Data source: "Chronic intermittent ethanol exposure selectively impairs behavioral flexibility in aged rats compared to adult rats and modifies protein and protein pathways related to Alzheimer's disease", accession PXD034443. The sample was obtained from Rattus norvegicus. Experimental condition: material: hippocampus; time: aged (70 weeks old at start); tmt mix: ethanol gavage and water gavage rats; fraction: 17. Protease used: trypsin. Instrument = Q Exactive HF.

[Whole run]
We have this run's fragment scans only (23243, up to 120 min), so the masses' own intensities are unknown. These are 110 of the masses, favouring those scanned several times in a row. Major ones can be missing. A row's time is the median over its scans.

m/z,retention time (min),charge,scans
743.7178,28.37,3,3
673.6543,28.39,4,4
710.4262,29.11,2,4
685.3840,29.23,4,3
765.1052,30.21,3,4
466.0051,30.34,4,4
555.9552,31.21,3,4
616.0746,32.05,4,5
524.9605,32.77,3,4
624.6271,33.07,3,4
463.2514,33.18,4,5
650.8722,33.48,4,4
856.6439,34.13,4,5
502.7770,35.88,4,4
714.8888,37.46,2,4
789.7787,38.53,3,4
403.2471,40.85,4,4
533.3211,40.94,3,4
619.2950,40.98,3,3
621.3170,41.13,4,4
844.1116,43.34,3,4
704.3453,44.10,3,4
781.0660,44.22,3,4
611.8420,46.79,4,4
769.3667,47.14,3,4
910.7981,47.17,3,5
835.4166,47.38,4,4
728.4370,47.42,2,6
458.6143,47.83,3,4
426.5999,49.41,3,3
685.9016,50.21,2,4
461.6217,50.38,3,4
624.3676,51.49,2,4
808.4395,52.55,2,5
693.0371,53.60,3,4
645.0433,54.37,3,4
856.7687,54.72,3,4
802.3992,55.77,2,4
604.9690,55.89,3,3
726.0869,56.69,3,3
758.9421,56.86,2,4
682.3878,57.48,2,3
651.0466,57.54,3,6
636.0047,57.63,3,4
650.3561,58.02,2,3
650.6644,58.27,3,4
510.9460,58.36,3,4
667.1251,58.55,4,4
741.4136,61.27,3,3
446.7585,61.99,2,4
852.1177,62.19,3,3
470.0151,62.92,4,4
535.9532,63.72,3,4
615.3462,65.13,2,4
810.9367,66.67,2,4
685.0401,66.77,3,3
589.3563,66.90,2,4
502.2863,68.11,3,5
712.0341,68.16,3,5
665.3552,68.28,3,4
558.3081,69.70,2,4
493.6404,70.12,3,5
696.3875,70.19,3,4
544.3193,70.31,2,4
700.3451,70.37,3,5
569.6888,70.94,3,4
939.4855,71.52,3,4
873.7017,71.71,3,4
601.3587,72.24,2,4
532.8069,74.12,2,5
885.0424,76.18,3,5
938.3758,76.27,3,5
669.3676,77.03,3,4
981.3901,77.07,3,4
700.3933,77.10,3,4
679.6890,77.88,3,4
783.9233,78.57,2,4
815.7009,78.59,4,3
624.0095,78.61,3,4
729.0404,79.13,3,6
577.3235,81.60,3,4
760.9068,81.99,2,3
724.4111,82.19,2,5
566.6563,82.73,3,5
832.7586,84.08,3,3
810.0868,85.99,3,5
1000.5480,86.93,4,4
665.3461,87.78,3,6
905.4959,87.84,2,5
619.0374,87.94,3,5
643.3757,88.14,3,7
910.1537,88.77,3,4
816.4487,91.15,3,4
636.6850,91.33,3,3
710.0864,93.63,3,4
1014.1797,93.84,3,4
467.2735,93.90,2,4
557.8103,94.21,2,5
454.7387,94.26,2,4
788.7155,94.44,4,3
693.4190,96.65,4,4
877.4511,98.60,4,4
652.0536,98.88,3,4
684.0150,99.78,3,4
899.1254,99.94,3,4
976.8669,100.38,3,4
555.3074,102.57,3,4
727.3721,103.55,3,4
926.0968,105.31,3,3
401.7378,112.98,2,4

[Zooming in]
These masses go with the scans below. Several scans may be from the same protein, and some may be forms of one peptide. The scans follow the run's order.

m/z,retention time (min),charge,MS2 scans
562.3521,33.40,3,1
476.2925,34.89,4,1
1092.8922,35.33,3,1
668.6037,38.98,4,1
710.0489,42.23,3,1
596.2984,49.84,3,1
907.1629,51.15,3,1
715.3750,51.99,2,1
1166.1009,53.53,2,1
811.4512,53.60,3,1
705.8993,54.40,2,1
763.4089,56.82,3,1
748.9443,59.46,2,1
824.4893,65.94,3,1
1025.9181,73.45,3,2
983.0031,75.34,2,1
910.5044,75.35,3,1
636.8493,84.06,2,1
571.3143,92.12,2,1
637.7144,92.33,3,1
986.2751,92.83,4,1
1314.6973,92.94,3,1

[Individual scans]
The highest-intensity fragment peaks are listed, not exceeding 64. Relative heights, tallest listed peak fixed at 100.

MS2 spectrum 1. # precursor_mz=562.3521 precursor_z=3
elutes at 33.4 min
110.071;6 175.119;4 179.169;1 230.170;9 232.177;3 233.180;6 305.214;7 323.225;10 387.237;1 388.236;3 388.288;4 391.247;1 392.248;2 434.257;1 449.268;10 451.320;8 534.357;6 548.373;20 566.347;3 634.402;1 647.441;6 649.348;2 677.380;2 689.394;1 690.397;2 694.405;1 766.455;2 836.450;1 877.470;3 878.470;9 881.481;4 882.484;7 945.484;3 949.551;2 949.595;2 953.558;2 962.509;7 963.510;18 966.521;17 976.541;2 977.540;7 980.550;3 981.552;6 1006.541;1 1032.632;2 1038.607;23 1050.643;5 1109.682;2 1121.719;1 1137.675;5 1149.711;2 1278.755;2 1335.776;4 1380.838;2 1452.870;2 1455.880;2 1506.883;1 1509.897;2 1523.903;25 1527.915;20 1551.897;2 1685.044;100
Peaks accounted for:
ion	m/z
tag ion	305.214
y1	451.320
y2	548.373
y3	647.441
b4	1038.607
a5	1109.682
b5	1137.675
precursor	1685.044
Matches: {"(+304.21)-GK(+304.21)EDVPK(+304.21)": 0.90}

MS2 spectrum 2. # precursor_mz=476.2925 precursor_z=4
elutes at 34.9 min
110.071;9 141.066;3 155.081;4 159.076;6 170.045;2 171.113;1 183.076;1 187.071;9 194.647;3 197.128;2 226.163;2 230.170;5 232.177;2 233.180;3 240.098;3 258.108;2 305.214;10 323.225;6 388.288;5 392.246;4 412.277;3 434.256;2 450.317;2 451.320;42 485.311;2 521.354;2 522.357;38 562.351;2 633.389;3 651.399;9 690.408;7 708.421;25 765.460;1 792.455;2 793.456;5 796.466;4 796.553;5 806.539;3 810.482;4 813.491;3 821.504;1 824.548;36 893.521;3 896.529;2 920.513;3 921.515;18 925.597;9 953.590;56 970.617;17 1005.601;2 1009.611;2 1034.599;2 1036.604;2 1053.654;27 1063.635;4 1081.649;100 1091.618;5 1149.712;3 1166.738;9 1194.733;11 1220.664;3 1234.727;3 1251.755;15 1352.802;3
Peaks accounted for:
ion	m/z
int GE-CO	159.076
int IG	171.113
int GE	187.071
y1++	226.163
int EQ-H2O	240.098
int EQ	258.108
tag ion	305.214
b1	392.246
y1	451.320
y2	522.357
int K(+304.21)E	562.351
y3-H2O	633.389
y3	651.399
y4-H2O	690.408
y4	708.421
a2	796.553
b2-H2O	806.539
y5	821.504
b2	824.548
a3	925.597
b3	953.590
a4	1053.654
b4-H2O	1063.635
b4	1081.649
a5	1166.738
b5	1194.733
b6-NH3	1234.727
b6	1251.755
Matches: {"(+304.21)-SK(+304.21)EQIGEAK(+304.21)": 0.99}

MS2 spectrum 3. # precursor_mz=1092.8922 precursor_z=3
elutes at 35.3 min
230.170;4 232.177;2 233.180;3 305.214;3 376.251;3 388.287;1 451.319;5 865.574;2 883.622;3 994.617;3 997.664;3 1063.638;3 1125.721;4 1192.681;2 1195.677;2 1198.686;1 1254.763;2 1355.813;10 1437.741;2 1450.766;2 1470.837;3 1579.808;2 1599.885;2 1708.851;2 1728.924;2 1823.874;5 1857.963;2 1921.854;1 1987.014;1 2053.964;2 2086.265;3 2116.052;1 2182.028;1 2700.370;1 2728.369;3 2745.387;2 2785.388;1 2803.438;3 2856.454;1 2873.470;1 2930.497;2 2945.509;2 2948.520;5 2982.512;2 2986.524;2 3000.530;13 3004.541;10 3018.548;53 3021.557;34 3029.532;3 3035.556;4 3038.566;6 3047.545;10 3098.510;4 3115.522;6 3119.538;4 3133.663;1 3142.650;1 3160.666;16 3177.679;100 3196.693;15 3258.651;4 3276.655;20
Peaks accounted for:
ion	m/z
tag ion	305.214
b1	376.251
y1	451.319
b3	865.574
y2	883.622
b4	994.617
y3	997.664
b5-H3PO4	1063.638
y4	1125.721
b6-H3PO4	1192.681
y5	1254.763
y6	1355.813
b8-H3PO4	1450.766
y7	1470.837
b9-H3PO4	1579.808
y8	1599.885
b10-H3PO4	1708.851
y9	1728.924
b11-H3PO4	1823.874
y10	1857.963
b11	1921.854
y11	1987.014
b13-H3PO4	2053.964
y12	2116.052
b14-H3PO4	2182.028
b16-H3PO4	2728.369
y16-H3PO4	2803.438
precursor	3276.655
Matches: {"(+304.21)-AGK(+304.21)ES(+79.97)EEEEEDTEQNK(+304.21)K(+304.21)": 0.99}

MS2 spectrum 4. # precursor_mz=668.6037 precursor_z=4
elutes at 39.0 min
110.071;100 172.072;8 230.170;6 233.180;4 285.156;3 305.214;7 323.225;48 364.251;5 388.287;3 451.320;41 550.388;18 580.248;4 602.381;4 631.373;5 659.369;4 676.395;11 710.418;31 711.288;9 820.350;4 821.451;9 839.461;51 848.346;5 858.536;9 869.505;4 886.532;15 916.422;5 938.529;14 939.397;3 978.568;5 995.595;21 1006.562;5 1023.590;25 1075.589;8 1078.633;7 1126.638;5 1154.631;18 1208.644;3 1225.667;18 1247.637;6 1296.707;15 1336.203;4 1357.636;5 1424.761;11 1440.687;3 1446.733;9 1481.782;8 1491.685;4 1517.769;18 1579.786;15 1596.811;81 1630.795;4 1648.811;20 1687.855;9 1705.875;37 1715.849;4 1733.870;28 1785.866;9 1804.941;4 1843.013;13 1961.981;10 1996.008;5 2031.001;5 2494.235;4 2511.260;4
Peaks accounted for:
ion	m/z
imm H	110.071
tag ion	305.214
y1	451.320
y2	550.388
b4-NH3	659.369
b4	676.395
y3	710.418
y4-H2O	821.451
y4	839.461
a6	858.536
b6-NH3	869.505
b6	886.532
y5	938.529
a7	995.595
b7-NH3	1006.562
b7	1023.590
y6	1075.589
a8	1126.638
b8	1154.631
b9-NH3	1208.644
b9	1225.667
y8	1247.637
b10	1296.707
precursor++	1336.203
b11	1424.761
y10	1446.733
b12	1481.782
y11	1517.769
b13-NH3	1579.786
b13	1596.811
y12-H2O	1630.795
y12	1648.811
a14	1705.875
b14-H2O	1715.849
b14	1733.870
y13	1785.866
b16	1961.981
y15	1996.008
Matches: {"(+304.21)-NGLSPLHMAAQGDHVEC(+57.02)VK(+304.21)": 0.99}

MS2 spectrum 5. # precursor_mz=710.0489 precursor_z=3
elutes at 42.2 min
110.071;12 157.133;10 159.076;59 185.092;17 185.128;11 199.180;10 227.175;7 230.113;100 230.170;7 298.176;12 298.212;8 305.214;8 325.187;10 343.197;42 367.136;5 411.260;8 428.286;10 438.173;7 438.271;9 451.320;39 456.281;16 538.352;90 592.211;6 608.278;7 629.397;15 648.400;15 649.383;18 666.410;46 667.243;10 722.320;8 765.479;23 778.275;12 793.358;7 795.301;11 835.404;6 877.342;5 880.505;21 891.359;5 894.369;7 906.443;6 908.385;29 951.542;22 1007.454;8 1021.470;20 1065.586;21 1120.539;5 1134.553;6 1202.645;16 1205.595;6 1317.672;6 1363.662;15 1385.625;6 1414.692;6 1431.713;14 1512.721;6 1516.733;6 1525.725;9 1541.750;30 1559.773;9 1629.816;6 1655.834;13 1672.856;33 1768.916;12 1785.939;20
Peaks accounted for:
ion	m/z
imm H	110.071
int AL-CO	157.133
b2	159.076
int AL	185.128
int LL-CO	199.180
int LL	227.175
b3	230.113
int ALL	298.212
tag ion	305.214
b4-H2O	325.187
b4	343.197
int NDH	367.136
a5	428.286
int DHNA	438.173
b5-H2O	438.271
y1	451.320
b5	456.281
y2	538.352
y3-H2O	648.400
y3-NH3	649.383
y3	666.410
y4	765.479
y5	880.505
y6	951.542
y7	1065.586
y8	1202.645
y9	1317.672
b13	1363.662
y10-NH3	1414.692
y10	1431.713
y11-H2O	1541.750
y11	1559.773
y12-NH3	1655.834
y12	1672.856
y13-NH3	1768.916
y13	1785.939
Matches: {"SAALLLQNDHNADVQSK(+304.21)": 0.99}

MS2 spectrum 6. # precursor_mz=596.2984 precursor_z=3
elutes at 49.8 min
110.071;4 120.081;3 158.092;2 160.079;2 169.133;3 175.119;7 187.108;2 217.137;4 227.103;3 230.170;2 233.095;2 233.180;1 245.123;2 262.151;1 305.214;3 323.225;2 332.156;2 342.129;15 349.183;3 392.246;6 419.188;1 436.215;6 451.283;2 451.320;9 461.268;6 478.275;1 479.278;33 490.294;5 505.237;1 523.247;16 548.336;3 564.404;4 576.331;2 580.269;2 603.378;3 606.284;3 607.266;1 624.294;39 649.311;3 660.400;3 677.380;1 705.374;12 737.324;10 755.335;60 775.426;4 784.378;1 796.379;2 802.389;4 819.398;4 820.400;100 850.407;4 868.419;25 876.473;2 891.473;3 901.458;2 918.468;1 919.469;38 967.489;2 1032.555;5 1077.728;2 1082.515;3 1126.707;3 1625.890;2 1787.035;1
Peaks accounted for:
ion	m/z
y1-NH3	158.092
y1	175.119
int PE	227.103
int MT	233.095
y2-NH3	245.123
y2	262.151
tag ion	305.214
y3-NH3	332.156
int PED	342.129
y3	349.183
b1	392.246
y4-NH3	419.188
y4	436.215
a2	451.283
b2-H2O	461.268
b2	479.278
y5-H2O	505.237
y5	523.247
a3	548.336
b3	576.331
y11++	606.284
y6-NH3	607.266
y6	624.294
a4	677.380
b4	705.374
y7-H2O	737.324
y7	755.335
b5-H2O	802.389
b5	820.400
y8-H2O	850.407
y8	868.419
a6	891.473
b6-H2O	901.458
b6	919.469
y9	967.489
b7	1032.555
y10	1082.515
Matches: {"(+304.21)-SSPEDVIMTSSSSR": 0.99}

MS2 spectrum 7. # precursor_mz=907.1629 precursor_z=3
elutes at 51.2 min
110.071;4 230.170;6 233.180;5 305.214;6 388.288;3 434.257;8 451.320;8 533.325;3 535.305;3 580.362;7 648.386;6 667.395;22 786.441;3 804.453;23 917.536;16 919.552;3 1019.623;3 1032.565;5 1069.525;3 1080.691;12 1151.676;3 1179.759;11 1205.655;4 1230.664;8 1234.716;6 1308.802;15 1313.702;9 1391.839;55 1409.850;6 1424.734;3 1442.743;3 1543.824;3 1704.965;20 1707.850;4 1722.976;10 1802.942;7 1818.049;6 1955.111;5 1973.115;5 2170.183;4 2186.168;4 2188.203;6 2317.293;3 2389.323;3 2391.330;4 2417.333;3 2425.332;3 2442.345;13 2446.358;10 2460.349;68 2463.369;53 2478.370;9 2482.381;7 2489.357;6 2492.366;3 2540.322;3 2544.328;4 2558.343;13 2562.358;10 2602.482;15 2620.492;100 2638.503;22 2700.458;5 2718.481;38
Peaks accounted for:
ion	m/z
imm H	110.071
tag ion	305.214
b1	434.257
y1	451.320
b2	535.305
y2	580.362
b3	648.386
y3	667.395
y4-H2O	786.441
y4	804.453
y5	917.536
y6	1032.565
b4	1080.691
b5	1179.759
y8	1230.664
b6	1308.802
y9-H3PO4	1313.702
b7-H3PO4	1391.839
y10-H3PO4	1442.743
b10-H3PO4	1704.965
b10	1802.942
b11-H3PO4	1818.049
b12-H3PO4	1955.111
Matches: {"(+304.21)-ETIK(+304.21)VET(+79.97)PTDIHSEK(+304.21)": 0.90, "(+304.21)-ETIK(+304.21)VETPT(+79.97)DIHSEK(+304.21)": 0.05}
The fragments leave the site open.

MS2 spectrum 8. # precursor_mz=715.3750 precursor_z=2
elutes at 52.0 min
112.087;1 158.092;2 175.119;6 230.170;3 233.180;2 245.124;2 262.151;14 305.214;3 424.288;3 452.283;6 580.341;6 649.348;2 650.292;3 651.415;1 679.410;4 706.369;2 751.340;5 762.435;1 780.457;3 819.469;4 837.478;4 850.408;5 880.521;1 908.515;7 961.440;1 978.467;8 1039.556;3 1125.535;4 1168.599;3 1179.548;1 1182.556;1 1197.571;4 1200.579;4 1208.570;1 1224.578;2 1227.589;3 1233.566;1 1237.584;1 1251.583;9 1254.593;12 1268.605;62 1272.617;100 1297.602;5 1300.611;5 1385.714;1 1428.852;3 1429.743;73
Peaks accounted for:
ion	m/z
imm R-NH3	112.087
y1-NH3	158.092
y1	175.119
y2-NH3	245.124
y2	262.151
tag ion	305.214
a1	424.288
b1	452.283
b2	580.341
y6	650.292
a3	651.415
b3	679.410
precursor-H2O++	706.369
y7	751.340
b4	780.457
b5-H2O	819.469
b5	837.478
y8	850.408
a6	880.521
b6	908.515
y9-NH3	961.440
y9	978.467
b7	1039.556
b8	1168.599
precursor	1429.743
Matches: {"(+304.21)-FQVTGAMESR": 0.99}

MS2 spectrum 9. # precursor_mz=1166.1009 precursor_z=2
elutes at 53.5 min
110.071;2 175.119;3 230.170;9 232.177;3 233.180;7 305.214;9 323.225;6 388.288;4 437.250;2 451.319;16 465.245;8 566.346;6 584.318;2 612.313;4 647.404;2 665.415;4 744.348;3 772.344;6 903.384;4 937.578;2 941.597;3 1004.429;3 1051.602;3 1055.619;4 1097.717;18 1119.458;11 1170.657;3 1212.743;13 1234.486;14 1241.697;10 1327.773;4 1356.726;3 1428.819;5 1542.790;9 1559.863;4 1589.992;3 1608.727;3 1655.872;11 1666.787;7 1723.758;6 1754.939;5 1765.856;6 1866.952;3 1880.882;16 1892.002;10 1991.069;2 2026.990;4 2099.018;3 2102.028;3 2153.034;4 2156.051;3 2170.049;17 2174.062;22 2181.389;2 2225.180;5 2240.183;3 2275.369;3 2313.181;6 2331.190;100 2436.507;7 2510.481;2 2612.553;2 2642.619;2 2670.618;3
Peaks accounted for:
ion	m/z
tag ion	305.214
a1	437.250
y1	451.319
b1	465.245
y2	566.346
a2	584.318
b2	612.313
y3-H2O	647.404
y3	665.415
a3	744.348
b3	772.344
b4	903.384
b5	1004.429
y4	1097.717
b6	1119.458
y5	1212.743
b7	1234.486
y6	1327.773
y7	1428.819
y8	1559.863
b8	1666.787
b9	1765.856
y10	1866.952
b10	1880.882
precursor	2331.190
Matches: {"(+304.21)-C(+57.02)FC(+57.02)MTDDK(+304.21)VDK(+304.21)": 0.99}

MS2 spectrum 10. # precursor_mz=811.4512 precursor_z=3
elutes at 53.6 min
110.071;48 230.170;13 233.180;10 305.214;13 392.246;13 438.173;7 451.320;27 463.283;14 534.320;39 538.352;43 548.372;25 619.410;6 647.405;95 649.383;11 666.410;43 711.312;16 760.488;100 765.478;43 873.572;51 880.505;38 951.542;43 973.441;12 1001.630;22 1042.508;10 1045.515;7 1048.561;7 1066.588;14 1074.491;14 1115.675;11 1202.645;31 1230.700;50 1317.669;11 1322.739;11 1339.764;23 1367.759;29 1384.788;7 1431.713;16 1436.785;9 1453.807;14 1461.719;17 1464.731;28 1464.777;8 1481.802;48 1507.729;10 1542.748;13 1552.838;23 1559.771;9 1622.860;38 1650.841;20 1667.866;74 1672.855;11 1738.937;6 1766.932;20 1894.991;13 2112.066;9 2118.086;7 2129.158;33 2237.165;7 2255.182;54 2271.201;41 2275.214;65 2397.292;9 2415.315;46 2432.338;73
Against scan 5, this peptide measures about 304.21 Da heavier. Recurring here: that scan's y4, y5, y6, y8, y9, y10, y11 and y12. Moved by the same mass: that scan's b2 to 463.283, b3 to 534.320, b4 to 647.405, b5 to 760.488, b13 to 1667.866.
Peaks accounted for:
ion	m/z
imm H	110.071
tag ion	305.214
b1	392.246
int DHNA	438.173
y1	451.320
b2	463.283
b3	534.320
y2	538.352
a4	619.410
b4	647.405
y3-NH3	649.383
y3	666.410
b5	760.488
y4	765.478
b6	873.572
y5	880.505
y6	951.542
b7	1001.630
y7-NH3	1048.561
b8	1115.675
y8	1202.645
b9	1230.700
y9	1317.669
a10	1339.764
b10	1367.759
y10	1431.713
a11	1453.807
b11-NH3	1464.777
b11	1481.802
y11-NH3	1542.748
b12	1552.838
y11	1559.771
b13-NH3	1650.841
b13	1667.866
y12	1672.855
a14	1738.937
b14	1766.932
b15	1894.991
precursor	2432.338
Matches: {"(+304.21)-SAALLLQNDHNADVQSK(+304.21)": 0.99}

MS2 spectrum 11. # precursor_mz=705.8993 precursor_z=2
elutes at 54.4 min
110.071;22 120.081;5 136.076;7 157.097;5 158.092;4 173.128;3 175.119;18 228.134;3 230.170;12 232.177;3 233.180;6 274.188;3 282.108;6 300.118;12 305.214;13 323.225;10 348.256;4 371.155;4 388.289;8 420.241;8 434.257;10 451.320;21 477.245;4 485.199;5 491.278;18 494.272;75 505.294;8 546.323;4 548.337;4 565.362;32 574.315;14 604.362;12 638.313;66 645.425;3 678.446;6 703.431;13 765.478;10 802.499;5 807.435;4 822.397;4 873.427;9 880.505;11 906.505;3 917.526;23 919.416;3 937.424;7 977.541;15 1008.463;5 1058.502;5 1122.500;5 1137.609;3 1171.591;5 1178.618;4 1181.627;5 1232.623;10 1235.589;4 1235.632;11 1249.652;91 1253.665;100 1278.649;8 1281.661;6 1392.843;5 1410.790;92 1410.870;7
Peaks accounted for:
ion	m/z
imm Y	136.076
y1-NH3	158.092
y1	175.119
y2	274.188
tag ion	305.214
b1	434.257
y4-NH3	477.245
y4	494.272
b2	505.294
b3	604.362
b4	703.431
b5	802.499
y7	807.435
y8	906.505
b6	917.526
y9	977.541
b8	1137.609
precursor	1410.790
Matches: {"(+304.21)-EAVVVDYGVR": 0.99}

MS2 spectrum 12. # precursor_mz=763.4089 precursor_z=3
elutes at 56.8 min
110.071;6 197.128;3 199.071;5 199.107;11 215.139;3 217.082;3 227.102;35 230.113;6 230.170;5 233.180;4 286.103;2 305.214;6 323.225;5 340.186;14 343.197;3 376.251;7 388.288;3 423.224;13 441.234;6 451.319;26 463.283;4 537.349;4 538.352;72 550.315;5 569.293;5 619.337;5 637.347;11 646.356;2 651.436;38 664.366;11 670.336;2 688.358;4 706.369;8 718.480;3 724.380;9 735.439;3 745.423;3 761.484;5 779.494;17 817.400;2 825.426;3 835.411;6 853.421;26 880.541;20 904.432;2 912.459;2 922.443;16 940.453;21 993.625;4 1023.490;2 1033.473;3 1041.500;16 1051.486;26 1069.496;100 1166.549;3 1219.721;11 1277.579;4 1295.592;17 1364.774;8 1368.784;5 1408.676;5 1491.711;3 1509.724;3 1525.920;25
Peaks accounted for:
ion	m/z
int LT-H2O	197.128
int SE-H2O	199.071
int EP-CO	199.107
int LT	215.139
int SE	217.082
int EP	227.102
int TQ	230.113
tag ion	305.214
int PEL	340.186
int LTQ	343.197
b1	376.251
int PELT	441.234
y1	451.319
b2	463.283
y2	538.352
b3	550.315
int PELTQ	569.293
b4-H2O	619.337
b4	637.347
y3	651.436
b5-H2O	706.369
b5	724.380
y4-H2O	761.484
y4	779.494
a6	825.426
b6-H2O	835.411
b6	853.421
y5	880.541
a7	912.459
b7-H2O	922.443
b7	940.453
y6	993.625
a8	1041.500
b8-H2O	1051.486
b8	1069.496
b9	1166.549
y8	1219.721
b10-H2O	1277.579
b10	1295.592
b11	1408.676
b12-H2O	1491.711
b12	1509.724
Matches: {"(+304.21)-ASSSSESEPELTQLSK(+304.21)": 0.99}

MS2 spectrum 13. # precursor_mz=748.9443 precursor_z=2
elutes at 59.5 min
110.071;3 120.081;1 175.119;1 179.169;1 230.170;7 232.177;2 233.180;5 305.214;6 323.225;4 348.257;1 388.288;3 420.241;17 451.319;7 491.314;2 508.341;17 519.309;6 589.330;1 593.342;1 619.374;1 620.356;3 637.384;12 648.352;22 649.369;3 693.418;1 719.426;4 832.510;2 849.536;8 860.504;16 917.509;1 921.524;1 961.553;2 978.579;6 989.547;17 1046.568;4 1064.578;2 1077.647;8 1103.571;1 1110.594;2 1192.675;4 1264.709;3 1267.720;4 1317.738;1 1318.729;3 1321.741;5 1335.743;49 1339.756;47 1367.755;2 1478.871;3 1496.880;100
Peaks accounted for:
ion	m/z
tag ion	305.214
b1	420.241
y1	451.319
a2	491.314
y2	508.341
b2	519.309
y3-H2O	619.374
a3	620.356
y3	637.384
b3	648.352
y5-NH3	832.510
y5	849.536
b5	860.504
y6-NH3	961.553
y6	978.579
b6	989.547
b7	1046.568
y7	1077.647
precursor	1496.880
Matches: {"(+304.21)-DVEVLEGK(+304.21)": 0.99}

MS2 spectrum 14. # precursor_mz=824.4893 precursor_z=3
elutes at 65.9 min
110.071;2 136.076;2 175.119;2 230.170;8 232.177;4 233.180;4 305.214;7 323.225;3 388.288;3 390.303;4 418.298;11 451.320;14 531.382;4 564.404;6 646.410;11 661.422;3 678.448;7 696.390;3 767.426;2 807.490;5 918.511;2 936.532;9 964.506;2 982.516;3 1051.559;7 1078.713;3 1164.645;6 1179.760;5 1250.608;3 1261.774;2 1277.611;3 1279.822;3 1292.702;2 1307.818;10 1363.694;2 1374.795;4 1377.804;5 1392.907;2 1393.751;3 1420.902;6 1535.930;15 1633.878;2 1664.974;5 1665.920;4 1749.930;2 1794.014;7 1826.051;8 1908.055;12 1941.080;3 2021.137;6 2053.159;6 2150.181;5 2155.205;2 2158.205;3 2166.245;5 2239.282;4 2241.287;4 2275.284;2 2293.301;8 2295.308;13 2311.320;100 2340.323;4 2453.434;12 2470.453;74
Peaks accounted for:
ion	m/z
tag ion	305.214
a1	390.303
b1	418.298
y1	451.320
b2	531.382
y2	564.404
b3	646.410
y3-NH3	661.422
y3	678.448
y4	807.490
y5	936.532
y6	1051.559
b4	1078.713
y7	1164.645
b5	1179.760
a6	1279.822
y8	1292.702
b6	1307.818
a7	1392.907
y9	1393.751
b7	1420.902
b8	1535.930
b9	1664.974
b10	1794.014
y10	1826.051
b11	1908.055
y11	1941.080
b12	2021.137
Matches: {"(+304.21)-IIDK(+304.21)TQLDEENLK(+304.21)": 0.99}

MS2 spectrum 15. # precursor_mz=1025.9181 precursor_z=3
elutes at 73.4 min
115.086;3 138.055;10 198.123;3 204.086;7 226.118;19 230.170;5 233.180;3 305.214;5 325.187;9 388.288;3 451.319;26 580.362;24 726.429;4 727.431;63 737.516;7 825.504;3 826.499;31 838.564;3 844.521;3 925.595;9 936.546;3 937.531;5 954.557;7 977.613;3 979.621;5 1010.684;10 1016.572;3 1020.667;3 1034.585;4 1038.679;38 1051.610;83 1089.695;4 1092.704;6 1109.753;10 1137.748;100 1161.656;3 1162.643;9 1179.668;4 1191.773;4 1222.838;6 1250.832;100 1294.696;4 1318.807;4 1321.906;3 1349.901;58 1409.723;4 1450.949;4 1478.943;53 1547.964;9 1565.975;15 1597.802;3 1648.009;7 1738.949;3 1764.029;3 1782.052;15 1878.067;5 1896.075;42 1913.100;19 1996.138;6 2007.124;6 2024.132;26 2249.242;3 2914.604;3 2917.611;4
Peaks accounted for:
ion	m/z
int QP-CO	198.123
int QP	226.118
tag ion	305.214
int PQV	325.187
y1	451.319
y2	580.362
y3	727.431
b1	737.516
b10-NH3++	825.504
y4	826.499
b2	838.564
b3	925.595
y5-H2O	936.546
y5-NH3	937.531
y5	954.557
a4	1010.684
b4-H2O	1020.667
y6-NH3	1034.585
b4	1038.679
y6	1051.610
a5	1109.753
b5	1137.748
y7-H2O	1161.656
y7-NH3	1162.643
y7	1179.668
a6	1222.838
b6	1250.832
y8	1294.696
a7	1321.906
b7	1349.901
y9	1409.723
a8	1450.949
b8	1478.943
b9-H2O	1547.964
b9	1565.975
y11	1597.802
b11-H2O	1764.029
b11	1782.052
b13-H2O	2007.124
Matches: {"(+304.21)-K(+304.21)TSLVIVESTDDQPQVFEK(+304.21)": 0.99}

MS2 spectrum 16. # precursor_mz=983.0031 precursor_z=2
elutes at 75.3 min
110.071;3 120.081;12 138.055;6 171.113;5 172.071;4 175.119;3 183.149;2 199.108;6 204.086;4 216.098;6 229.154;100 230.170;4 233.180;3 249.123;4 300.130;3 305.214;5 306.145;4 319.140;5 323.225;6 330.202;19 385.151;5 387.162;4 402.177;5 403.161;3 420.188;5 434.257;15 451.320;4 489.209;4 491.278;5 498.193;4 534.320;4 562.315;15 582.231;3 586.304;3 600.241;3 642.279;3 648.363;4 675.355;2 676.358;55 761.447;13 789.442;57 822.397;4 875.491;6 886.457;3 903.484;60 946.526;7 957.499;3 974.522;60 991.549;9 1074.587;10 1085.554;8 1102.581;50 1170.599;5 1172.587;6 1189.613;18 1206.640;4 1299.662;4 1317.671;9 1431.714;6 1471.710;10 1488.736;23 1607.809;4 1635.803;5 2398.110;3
Peaks accounted for:
ion	m/z
imm F	120.081
int TP-CO	171.113
int NG	172.071
int TP	199.108
int QS	216.098
y2	229.154
int FT	249.123
int QNG	300.130
tag ion	305.214
int GFT	306.145
int NGF	319.140
y3	330.202
int SQNG	387.162
int NGFT	420.188
b1	434.257
b2	491.278
a3	534.320
b3	562.315
a4	648.363
b4	676.358
a5	761.447
b5	789.442
a6	875.491
b6-NH3	886.457
b6	903.484
a7	946.526
b7-NH3	957.499
b7	974.522
a8	1074.587
b8-NH3	1085.554
b8	1102.581
b9-NH3	1172.587
b9	1189.613
b10-H2O	1299.662
b10	1317.671
b11	1431.714
b12-NH3	1471.710
b12	1488.736
a13	1607.809
b13	1635.803
Matches: {"(+304.21)-EGANINAQSQNGFTPL": 0.99}

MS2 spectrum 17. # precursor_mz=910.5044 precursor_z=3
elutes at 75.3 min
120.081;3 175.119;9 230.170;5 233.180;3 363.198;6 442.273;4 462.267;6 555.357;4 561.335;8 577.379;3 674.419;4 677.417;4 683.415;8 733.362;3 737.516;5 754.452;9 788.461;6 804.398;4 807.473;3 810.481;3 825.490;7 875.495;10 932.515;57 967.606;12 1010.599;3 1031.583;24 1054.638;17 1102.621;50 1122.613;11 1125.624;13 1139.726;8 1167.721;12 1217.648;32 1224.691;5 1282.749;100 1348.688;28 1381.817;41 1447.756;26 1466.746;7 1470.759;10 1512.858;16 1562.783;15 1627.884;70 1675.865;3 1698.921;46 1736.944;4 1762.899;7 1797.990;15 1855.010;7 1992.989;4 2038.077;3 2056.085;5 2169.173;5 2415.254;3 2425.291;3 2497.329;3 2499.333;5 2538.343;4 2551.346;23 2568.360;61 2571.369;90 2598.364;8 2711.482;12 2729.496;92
Peaks accounted for:
ion	m/z
y1	175.119
y3	363.198
y4	462.267
y5	561.335
y6	674.419
b1	737.516
y7	788.461
y8	875.495
y9	932.515
b3	967.606
y10	1031.583
b4	1054.638
y11	1102.621
b16-H2O++	1125.624
a5	1139.726
b5	1167.721
y12	1217.648
b6	1282.749
y13	1348.688
b7	1381.817
y14	1447.756
b8	1512.858
y15	1562.783
b9	1627.884
y16	1675.865
b10	1698.921
y17	1762.899
b11	1797.990
b12	1855.010
y19	1992.989
b14-H2O	2038.077
b14	2056.085
b15	2169.173
b19-NH3	2538.343
precursor	2729.496
Matches: {"(+304.21)-K(+304.21)TESIDVMDAVGSNIVVSTR": 0.99}

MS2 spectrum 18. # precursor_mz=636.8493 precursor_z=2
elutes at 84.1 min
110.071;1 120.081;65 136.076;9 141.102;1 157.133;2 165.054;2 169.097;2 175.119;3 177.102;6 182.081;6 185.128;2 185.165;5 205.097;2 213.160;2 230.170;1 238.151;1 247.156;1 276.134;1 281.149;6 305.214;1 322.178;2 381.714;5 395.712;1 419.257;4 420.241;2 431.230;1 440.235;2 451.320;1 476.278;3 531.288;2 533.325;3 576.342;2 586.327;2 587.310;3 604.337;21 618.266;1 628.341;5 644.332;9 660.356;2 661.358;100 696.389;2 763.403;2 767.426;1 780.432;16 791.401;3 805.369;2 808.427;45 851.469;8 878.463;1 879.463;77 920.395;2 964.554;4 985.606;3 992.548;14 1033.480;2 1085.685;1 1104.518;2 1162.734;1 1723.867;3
Peaks accounted for:
ion	m/z
imm F	120.081
imm Y	136.076
int AL-CO	157.133
int GF-CO	177.102
y1	182.081
int AL	185.128
int LV-CO	185.165
int GF	205.097
int LV	213.160
int GFA	276.134
y2	281.149
tag ion	305.214
b1	419.257
b2	476.278
a3	576.342
b3-H2O	586.327
b3-NH3	587.310
b3	604.337
precursor-NH3++	628.341
b4-NH3	644.332
b4	661.358
a5	780.432
b5-NH3	791.401
b5	808.427
a6	851.469
b6	879.463
a7	964.554
b7	992.548
Matches: {"(+304.21)-NGQGFALVY": 0.99}

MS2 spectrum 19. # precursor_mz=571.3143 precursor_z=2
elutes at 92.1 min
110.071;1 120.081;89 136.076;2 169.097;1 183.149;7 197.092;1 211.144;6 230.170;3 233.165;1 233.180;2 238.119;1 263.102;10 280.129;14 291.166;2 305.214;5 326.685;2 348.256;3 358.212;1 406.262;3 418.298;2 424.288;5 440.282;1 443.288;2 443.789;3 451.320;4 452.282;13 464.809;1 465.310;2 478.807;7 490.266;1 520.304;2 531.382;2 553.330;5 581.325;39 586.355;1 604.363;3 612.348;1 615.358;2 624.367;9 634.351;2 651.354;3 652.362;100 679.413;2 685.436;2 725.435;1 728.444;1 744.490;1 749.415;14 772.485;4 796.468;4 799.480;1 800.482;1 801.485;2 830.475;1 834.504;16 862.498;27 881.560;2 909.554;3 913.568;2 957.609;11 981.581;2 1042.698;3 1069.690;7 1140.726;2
Peaks accounted for:
ion	m/z
imm F	120.081
int AP	169.097
int PL-CO	183.149
int PL	211.144
y2-NH3	263.102
y2	280.129
tag ion	305.214
int PLF	358.212
a1	424.288
b1	452.282
y4	490.266
a2	553.330
b2	581.325
a3	624.367
b3-H2O	634.351
b3	652.362
b4	749.415
a5	834.504
b5	862.498
Matches: {"(+304.21)-FEAPLFN": 0.90}

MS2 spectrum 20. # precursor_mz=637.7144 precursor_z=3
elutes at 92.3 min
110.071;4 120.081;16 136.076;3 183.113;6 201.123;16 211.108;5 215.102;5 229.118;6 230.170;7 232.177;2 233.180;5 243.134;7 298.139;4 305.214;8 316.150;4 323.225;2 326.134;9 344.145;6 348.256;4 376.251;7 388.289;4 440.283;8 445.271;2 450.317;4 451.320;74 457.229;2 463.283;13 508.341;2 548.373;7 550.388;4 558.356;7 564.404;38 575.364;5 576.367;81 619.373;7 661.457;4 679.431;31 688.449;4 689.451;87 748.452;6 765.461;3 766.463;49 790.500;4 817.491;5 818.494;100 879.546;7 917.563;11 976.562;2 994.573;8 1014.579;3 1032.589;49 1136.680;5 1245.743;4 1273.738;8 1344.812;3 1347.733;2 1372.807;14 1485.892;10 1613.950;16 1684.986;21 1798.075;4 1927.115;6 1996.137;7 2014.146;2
Peaks accounted for:
ion	m/z
int SL-H2O	183.113
int SL	201.123
int EV-H2O	211.108
int VD	215.102
int EV	229.118
int IE	243.134
int DLS-H2O	298.139
tag ion	305.214
int DLS	316.150
int EVD-H2O	326.134
int EVD	344.145
a1	348.256
b1	376.251
b2-H2O	445.271
y1	451.320
int IEVD	457.229
b2	463.283
a3	548.373
b3-H2O	558.356
y2	564.404
b3	576.367
a4	661.457
y3	679.431
b4	689.451
y4-H2O	748.452
y4	766.463
a5	790.500
b5	818.494
y5	879.546
b6	917.563
y6-H2O	976.562
y6	994.573
b7-H2O	1014.579
b7	1032.589
b10	1347.733
Matches: {"(+304.21)-ASLIEVDLSDLK(+304.21)": 0.99}

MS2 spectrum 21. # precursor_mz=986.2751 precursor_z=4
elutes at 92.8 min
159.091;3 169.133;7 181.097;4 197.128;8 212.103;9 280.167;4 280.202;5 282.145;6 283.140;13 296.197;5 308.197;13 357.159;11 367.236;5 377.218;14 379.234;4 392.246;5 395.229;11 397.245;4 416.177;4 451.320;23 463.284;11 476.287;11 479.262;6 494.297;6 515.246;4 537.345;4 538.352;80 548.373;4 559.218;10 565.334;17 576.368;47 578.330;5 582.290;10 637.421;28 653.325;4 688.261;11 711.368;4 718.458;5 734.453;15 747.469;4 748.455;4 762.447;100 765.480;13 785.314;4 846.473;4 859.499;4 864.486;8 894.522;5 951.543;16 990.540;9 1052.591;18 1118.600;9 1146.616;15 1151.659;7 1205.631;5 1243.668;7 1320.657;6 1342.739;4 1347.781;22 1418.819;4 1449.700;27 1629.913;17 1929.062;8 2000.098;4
Peaks accounted for:
ion	m/z
imm W	159.091
int PV-CO	169.133
int PV	197.128
int PN	212.103
int PNA	283.140
int PVV	296.197
int PPL	308.197
int PMQ	357.159
int APVV	367.236
b1	392.246
int PPLS	395.229
int PLSV	397.245
int TGEQ	416.177
y1	451.320
b2	463.284
int PNAPV	479.262
int PPLSV	494.297
y2	538.352
a3	548.373
int PMQSD	559.218
int PPLSVA	565.334
b3	576.368
int PNAPVV	578.330
int PTTPNA	582.290
y3	637.421
int PMQSDE	688.261
a4	734.453
y4-H2O	747.469
y4-NH3	748.455
b4	762.447
y4	765.480
b5	859.499
y5	894.522
y6	951.543
b6	990.540
y7	1052.591
b7	1118.600
y8	1151.659
b8	1205.631
b9	1320.657
y10	1347.781
y11	1418.819
b10	1449.700
y13	1629.913
y16	1929.062
y17	2000.098
Matches: {"(+304.21)-SALWPMQSDEPPLSVAPTTPNAPVVTGEQVSK(+304.21)": 0.99}

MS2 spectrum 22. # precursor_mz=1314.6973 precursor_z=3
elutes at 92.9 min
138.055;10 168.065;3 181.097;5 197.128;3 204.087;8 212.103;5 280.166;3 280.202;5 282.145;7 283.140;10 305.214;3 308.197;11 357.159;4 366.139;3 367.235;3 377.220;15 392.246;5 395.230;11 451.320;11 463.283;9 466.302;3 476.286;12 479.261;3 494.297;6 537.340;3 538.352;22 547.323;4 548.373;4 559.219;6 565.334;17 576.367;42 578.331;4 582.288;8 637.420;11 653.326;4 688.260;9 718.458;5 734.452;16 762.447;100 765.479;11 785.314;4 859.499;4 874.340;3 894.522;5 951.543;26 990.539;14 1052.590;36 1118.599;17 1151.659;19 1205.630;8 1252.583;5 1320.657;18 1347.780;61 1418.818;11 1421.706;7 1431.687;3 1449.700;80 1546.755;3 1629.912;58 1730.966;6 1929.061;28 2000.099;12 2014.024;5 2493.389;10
Same neutral mass as scan 21, at another charge and at about the same time. Shared peaks include scan 21's y6, y7, y8, y10, y11, y13, y16 and y17.
Peaks accounted for:
ion	m/z
int PV	197.128
int PN	212.103
int PNA	283.140
tag ion	305.214
int PPL	308.197
int PMQ	357.159
int APVV	367.235
b1	392.246
int PPLS	395.230
y1	451.320
b2	463.283
int PNAPV	479.261
int PPLSV	494.297
y2	538.352
a3	548.373
int PMQSD	559.219
int PPLSVA	565.334
b3	576.367
int PNAPVV	578.331
int PTTPNA	582.288
y3	637.420
int PMQSDE	688.260
a4	734.452
b4	762.447
y4	765.479
b5	859.499
y5	894.522
y6	951.543
b6	990.539
y7	1052.590
b7	1118.599
y8	1151.659
b8	1205.630
b9	1320.657
y10	1347.780
y11	1418.818
a10	1421.706
b10-H2O	1431.687
b10	1449.700
b11	1546.755
y13	1629.912
y14	1730.966
y16	1929.061
y17	2000.099
b16	2014.024
y22	2493.389
Matches: {"(+304.21)-SALWPMQSDEPPLSVAPTTPNAPVVTGEQVSK(+304.21)": 0.99}

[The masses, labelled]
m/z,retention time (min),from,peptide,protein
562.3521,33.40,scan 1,(+304.21)-GK(+304.21)EDVPK(+304.21),Ank2
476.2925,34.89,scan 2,(+304.21)-SK(+304.21)EQIGEAK(+304.21),Ank2
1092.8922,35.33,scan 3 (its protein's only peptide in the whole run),(+304.21)-AGK(+304.21)ES(+79.97)EEEEEDTEQNK(+304.21)K(+304.21),Nolc1 (rests on one peptide)
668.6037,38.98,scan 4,(+304.21)-NGLSPLHMAAQGDHVEC(+57.02)VK(+304.21),Ank2
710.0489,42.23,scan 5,SAALLLQNDHNADVQSK(+304.21),Ank2
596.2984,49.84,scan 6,(+304.21)-SSPEDVIMTSSSSR,Ank2
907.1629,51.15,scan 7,(+304.21)-ETIK(+304.21)VET(+79.97)PTDIHSEK(+304.21) (site uncertain),Ank2
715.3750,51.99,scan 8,(+304.21)-FQVTGAMESR,Ank2
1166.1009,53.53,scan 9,(+304.21)-C(+57.02)FC(+57.02)MTDDK(+304.21)VDK(+304.21),Ank2
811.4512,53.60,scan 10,(+304.21)-SAALLLQNDHNADVQSK(+304.21),Ank2
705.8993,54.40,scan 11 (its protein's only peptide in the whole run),(+304.21)-EAVVVDYGVR,Man2a2 (rests on one peptide)
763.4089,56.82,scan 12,(+304.21)-ASSSSESEPELTQLSK(+304.21),Ank2
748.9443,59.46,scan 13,(+304.21)-DVEVLEGK(+304.21),Ank2
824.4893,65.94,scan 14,(+304.21)-IIDK(+304.21)TQLDEENLK(+304.21),Sik3
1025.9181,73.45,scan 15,(+304.21)-K(+304.21)TSLVIVESTDDQPQVFEK(+304.21),Ank2
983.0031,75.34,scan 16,(+304.21)-EGANINAQSQNGFTPL,Ank2
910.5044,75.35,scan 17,(+304.21)-K(+304.21)TESIDVMDAVGSNIVVSTR,Ndufs1
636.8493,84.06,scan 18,(+304.21)-NGQGFALVY,Rap1a (or a close relative)
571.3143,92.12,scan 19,(+304.21)-FEAPLFN,Ndufs1
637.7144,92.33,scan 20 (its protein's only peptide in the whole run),(+304.21)-ASLIEVDLSDLK(+304.21),Camsap1 (rests on one peptide)
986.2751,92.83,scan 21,(+304.21)-SALWPMQSDEPPLSVAPTTPNAPVVTGEQVSK(+304.21),Ank2
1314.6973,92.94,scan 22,(+304.21)-SALWPMQSDEPPLSVAPTTPNAPVVTGEQVSK(+304.21),Ank2

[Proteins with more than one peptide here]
- Scans 1, 2, 4, 5, 6, 7, 8, 9, 10, 12, 13, 15, 16, 21 and 22: 13 peptides of Ankyrin 2 (Ank2, A0A0G2KAS9). These scans cover residues 134-149, 222-238, 346-364, 1361-1371, 1387-1394, 1808-1814, 2064-2073, 2271-2294, 2672-2687, 2977-2990, 3012-3043 and 3838-3856 of its 4013 residues.
- Scans 17 and 19: 2 peptides of NADH-ubiquinone oxidoreductase 75 kDa subunit, mitochondrial (Ndufs1, Q66HF1). These scans cover residues 247-266 and 409-415 of its 727 residues.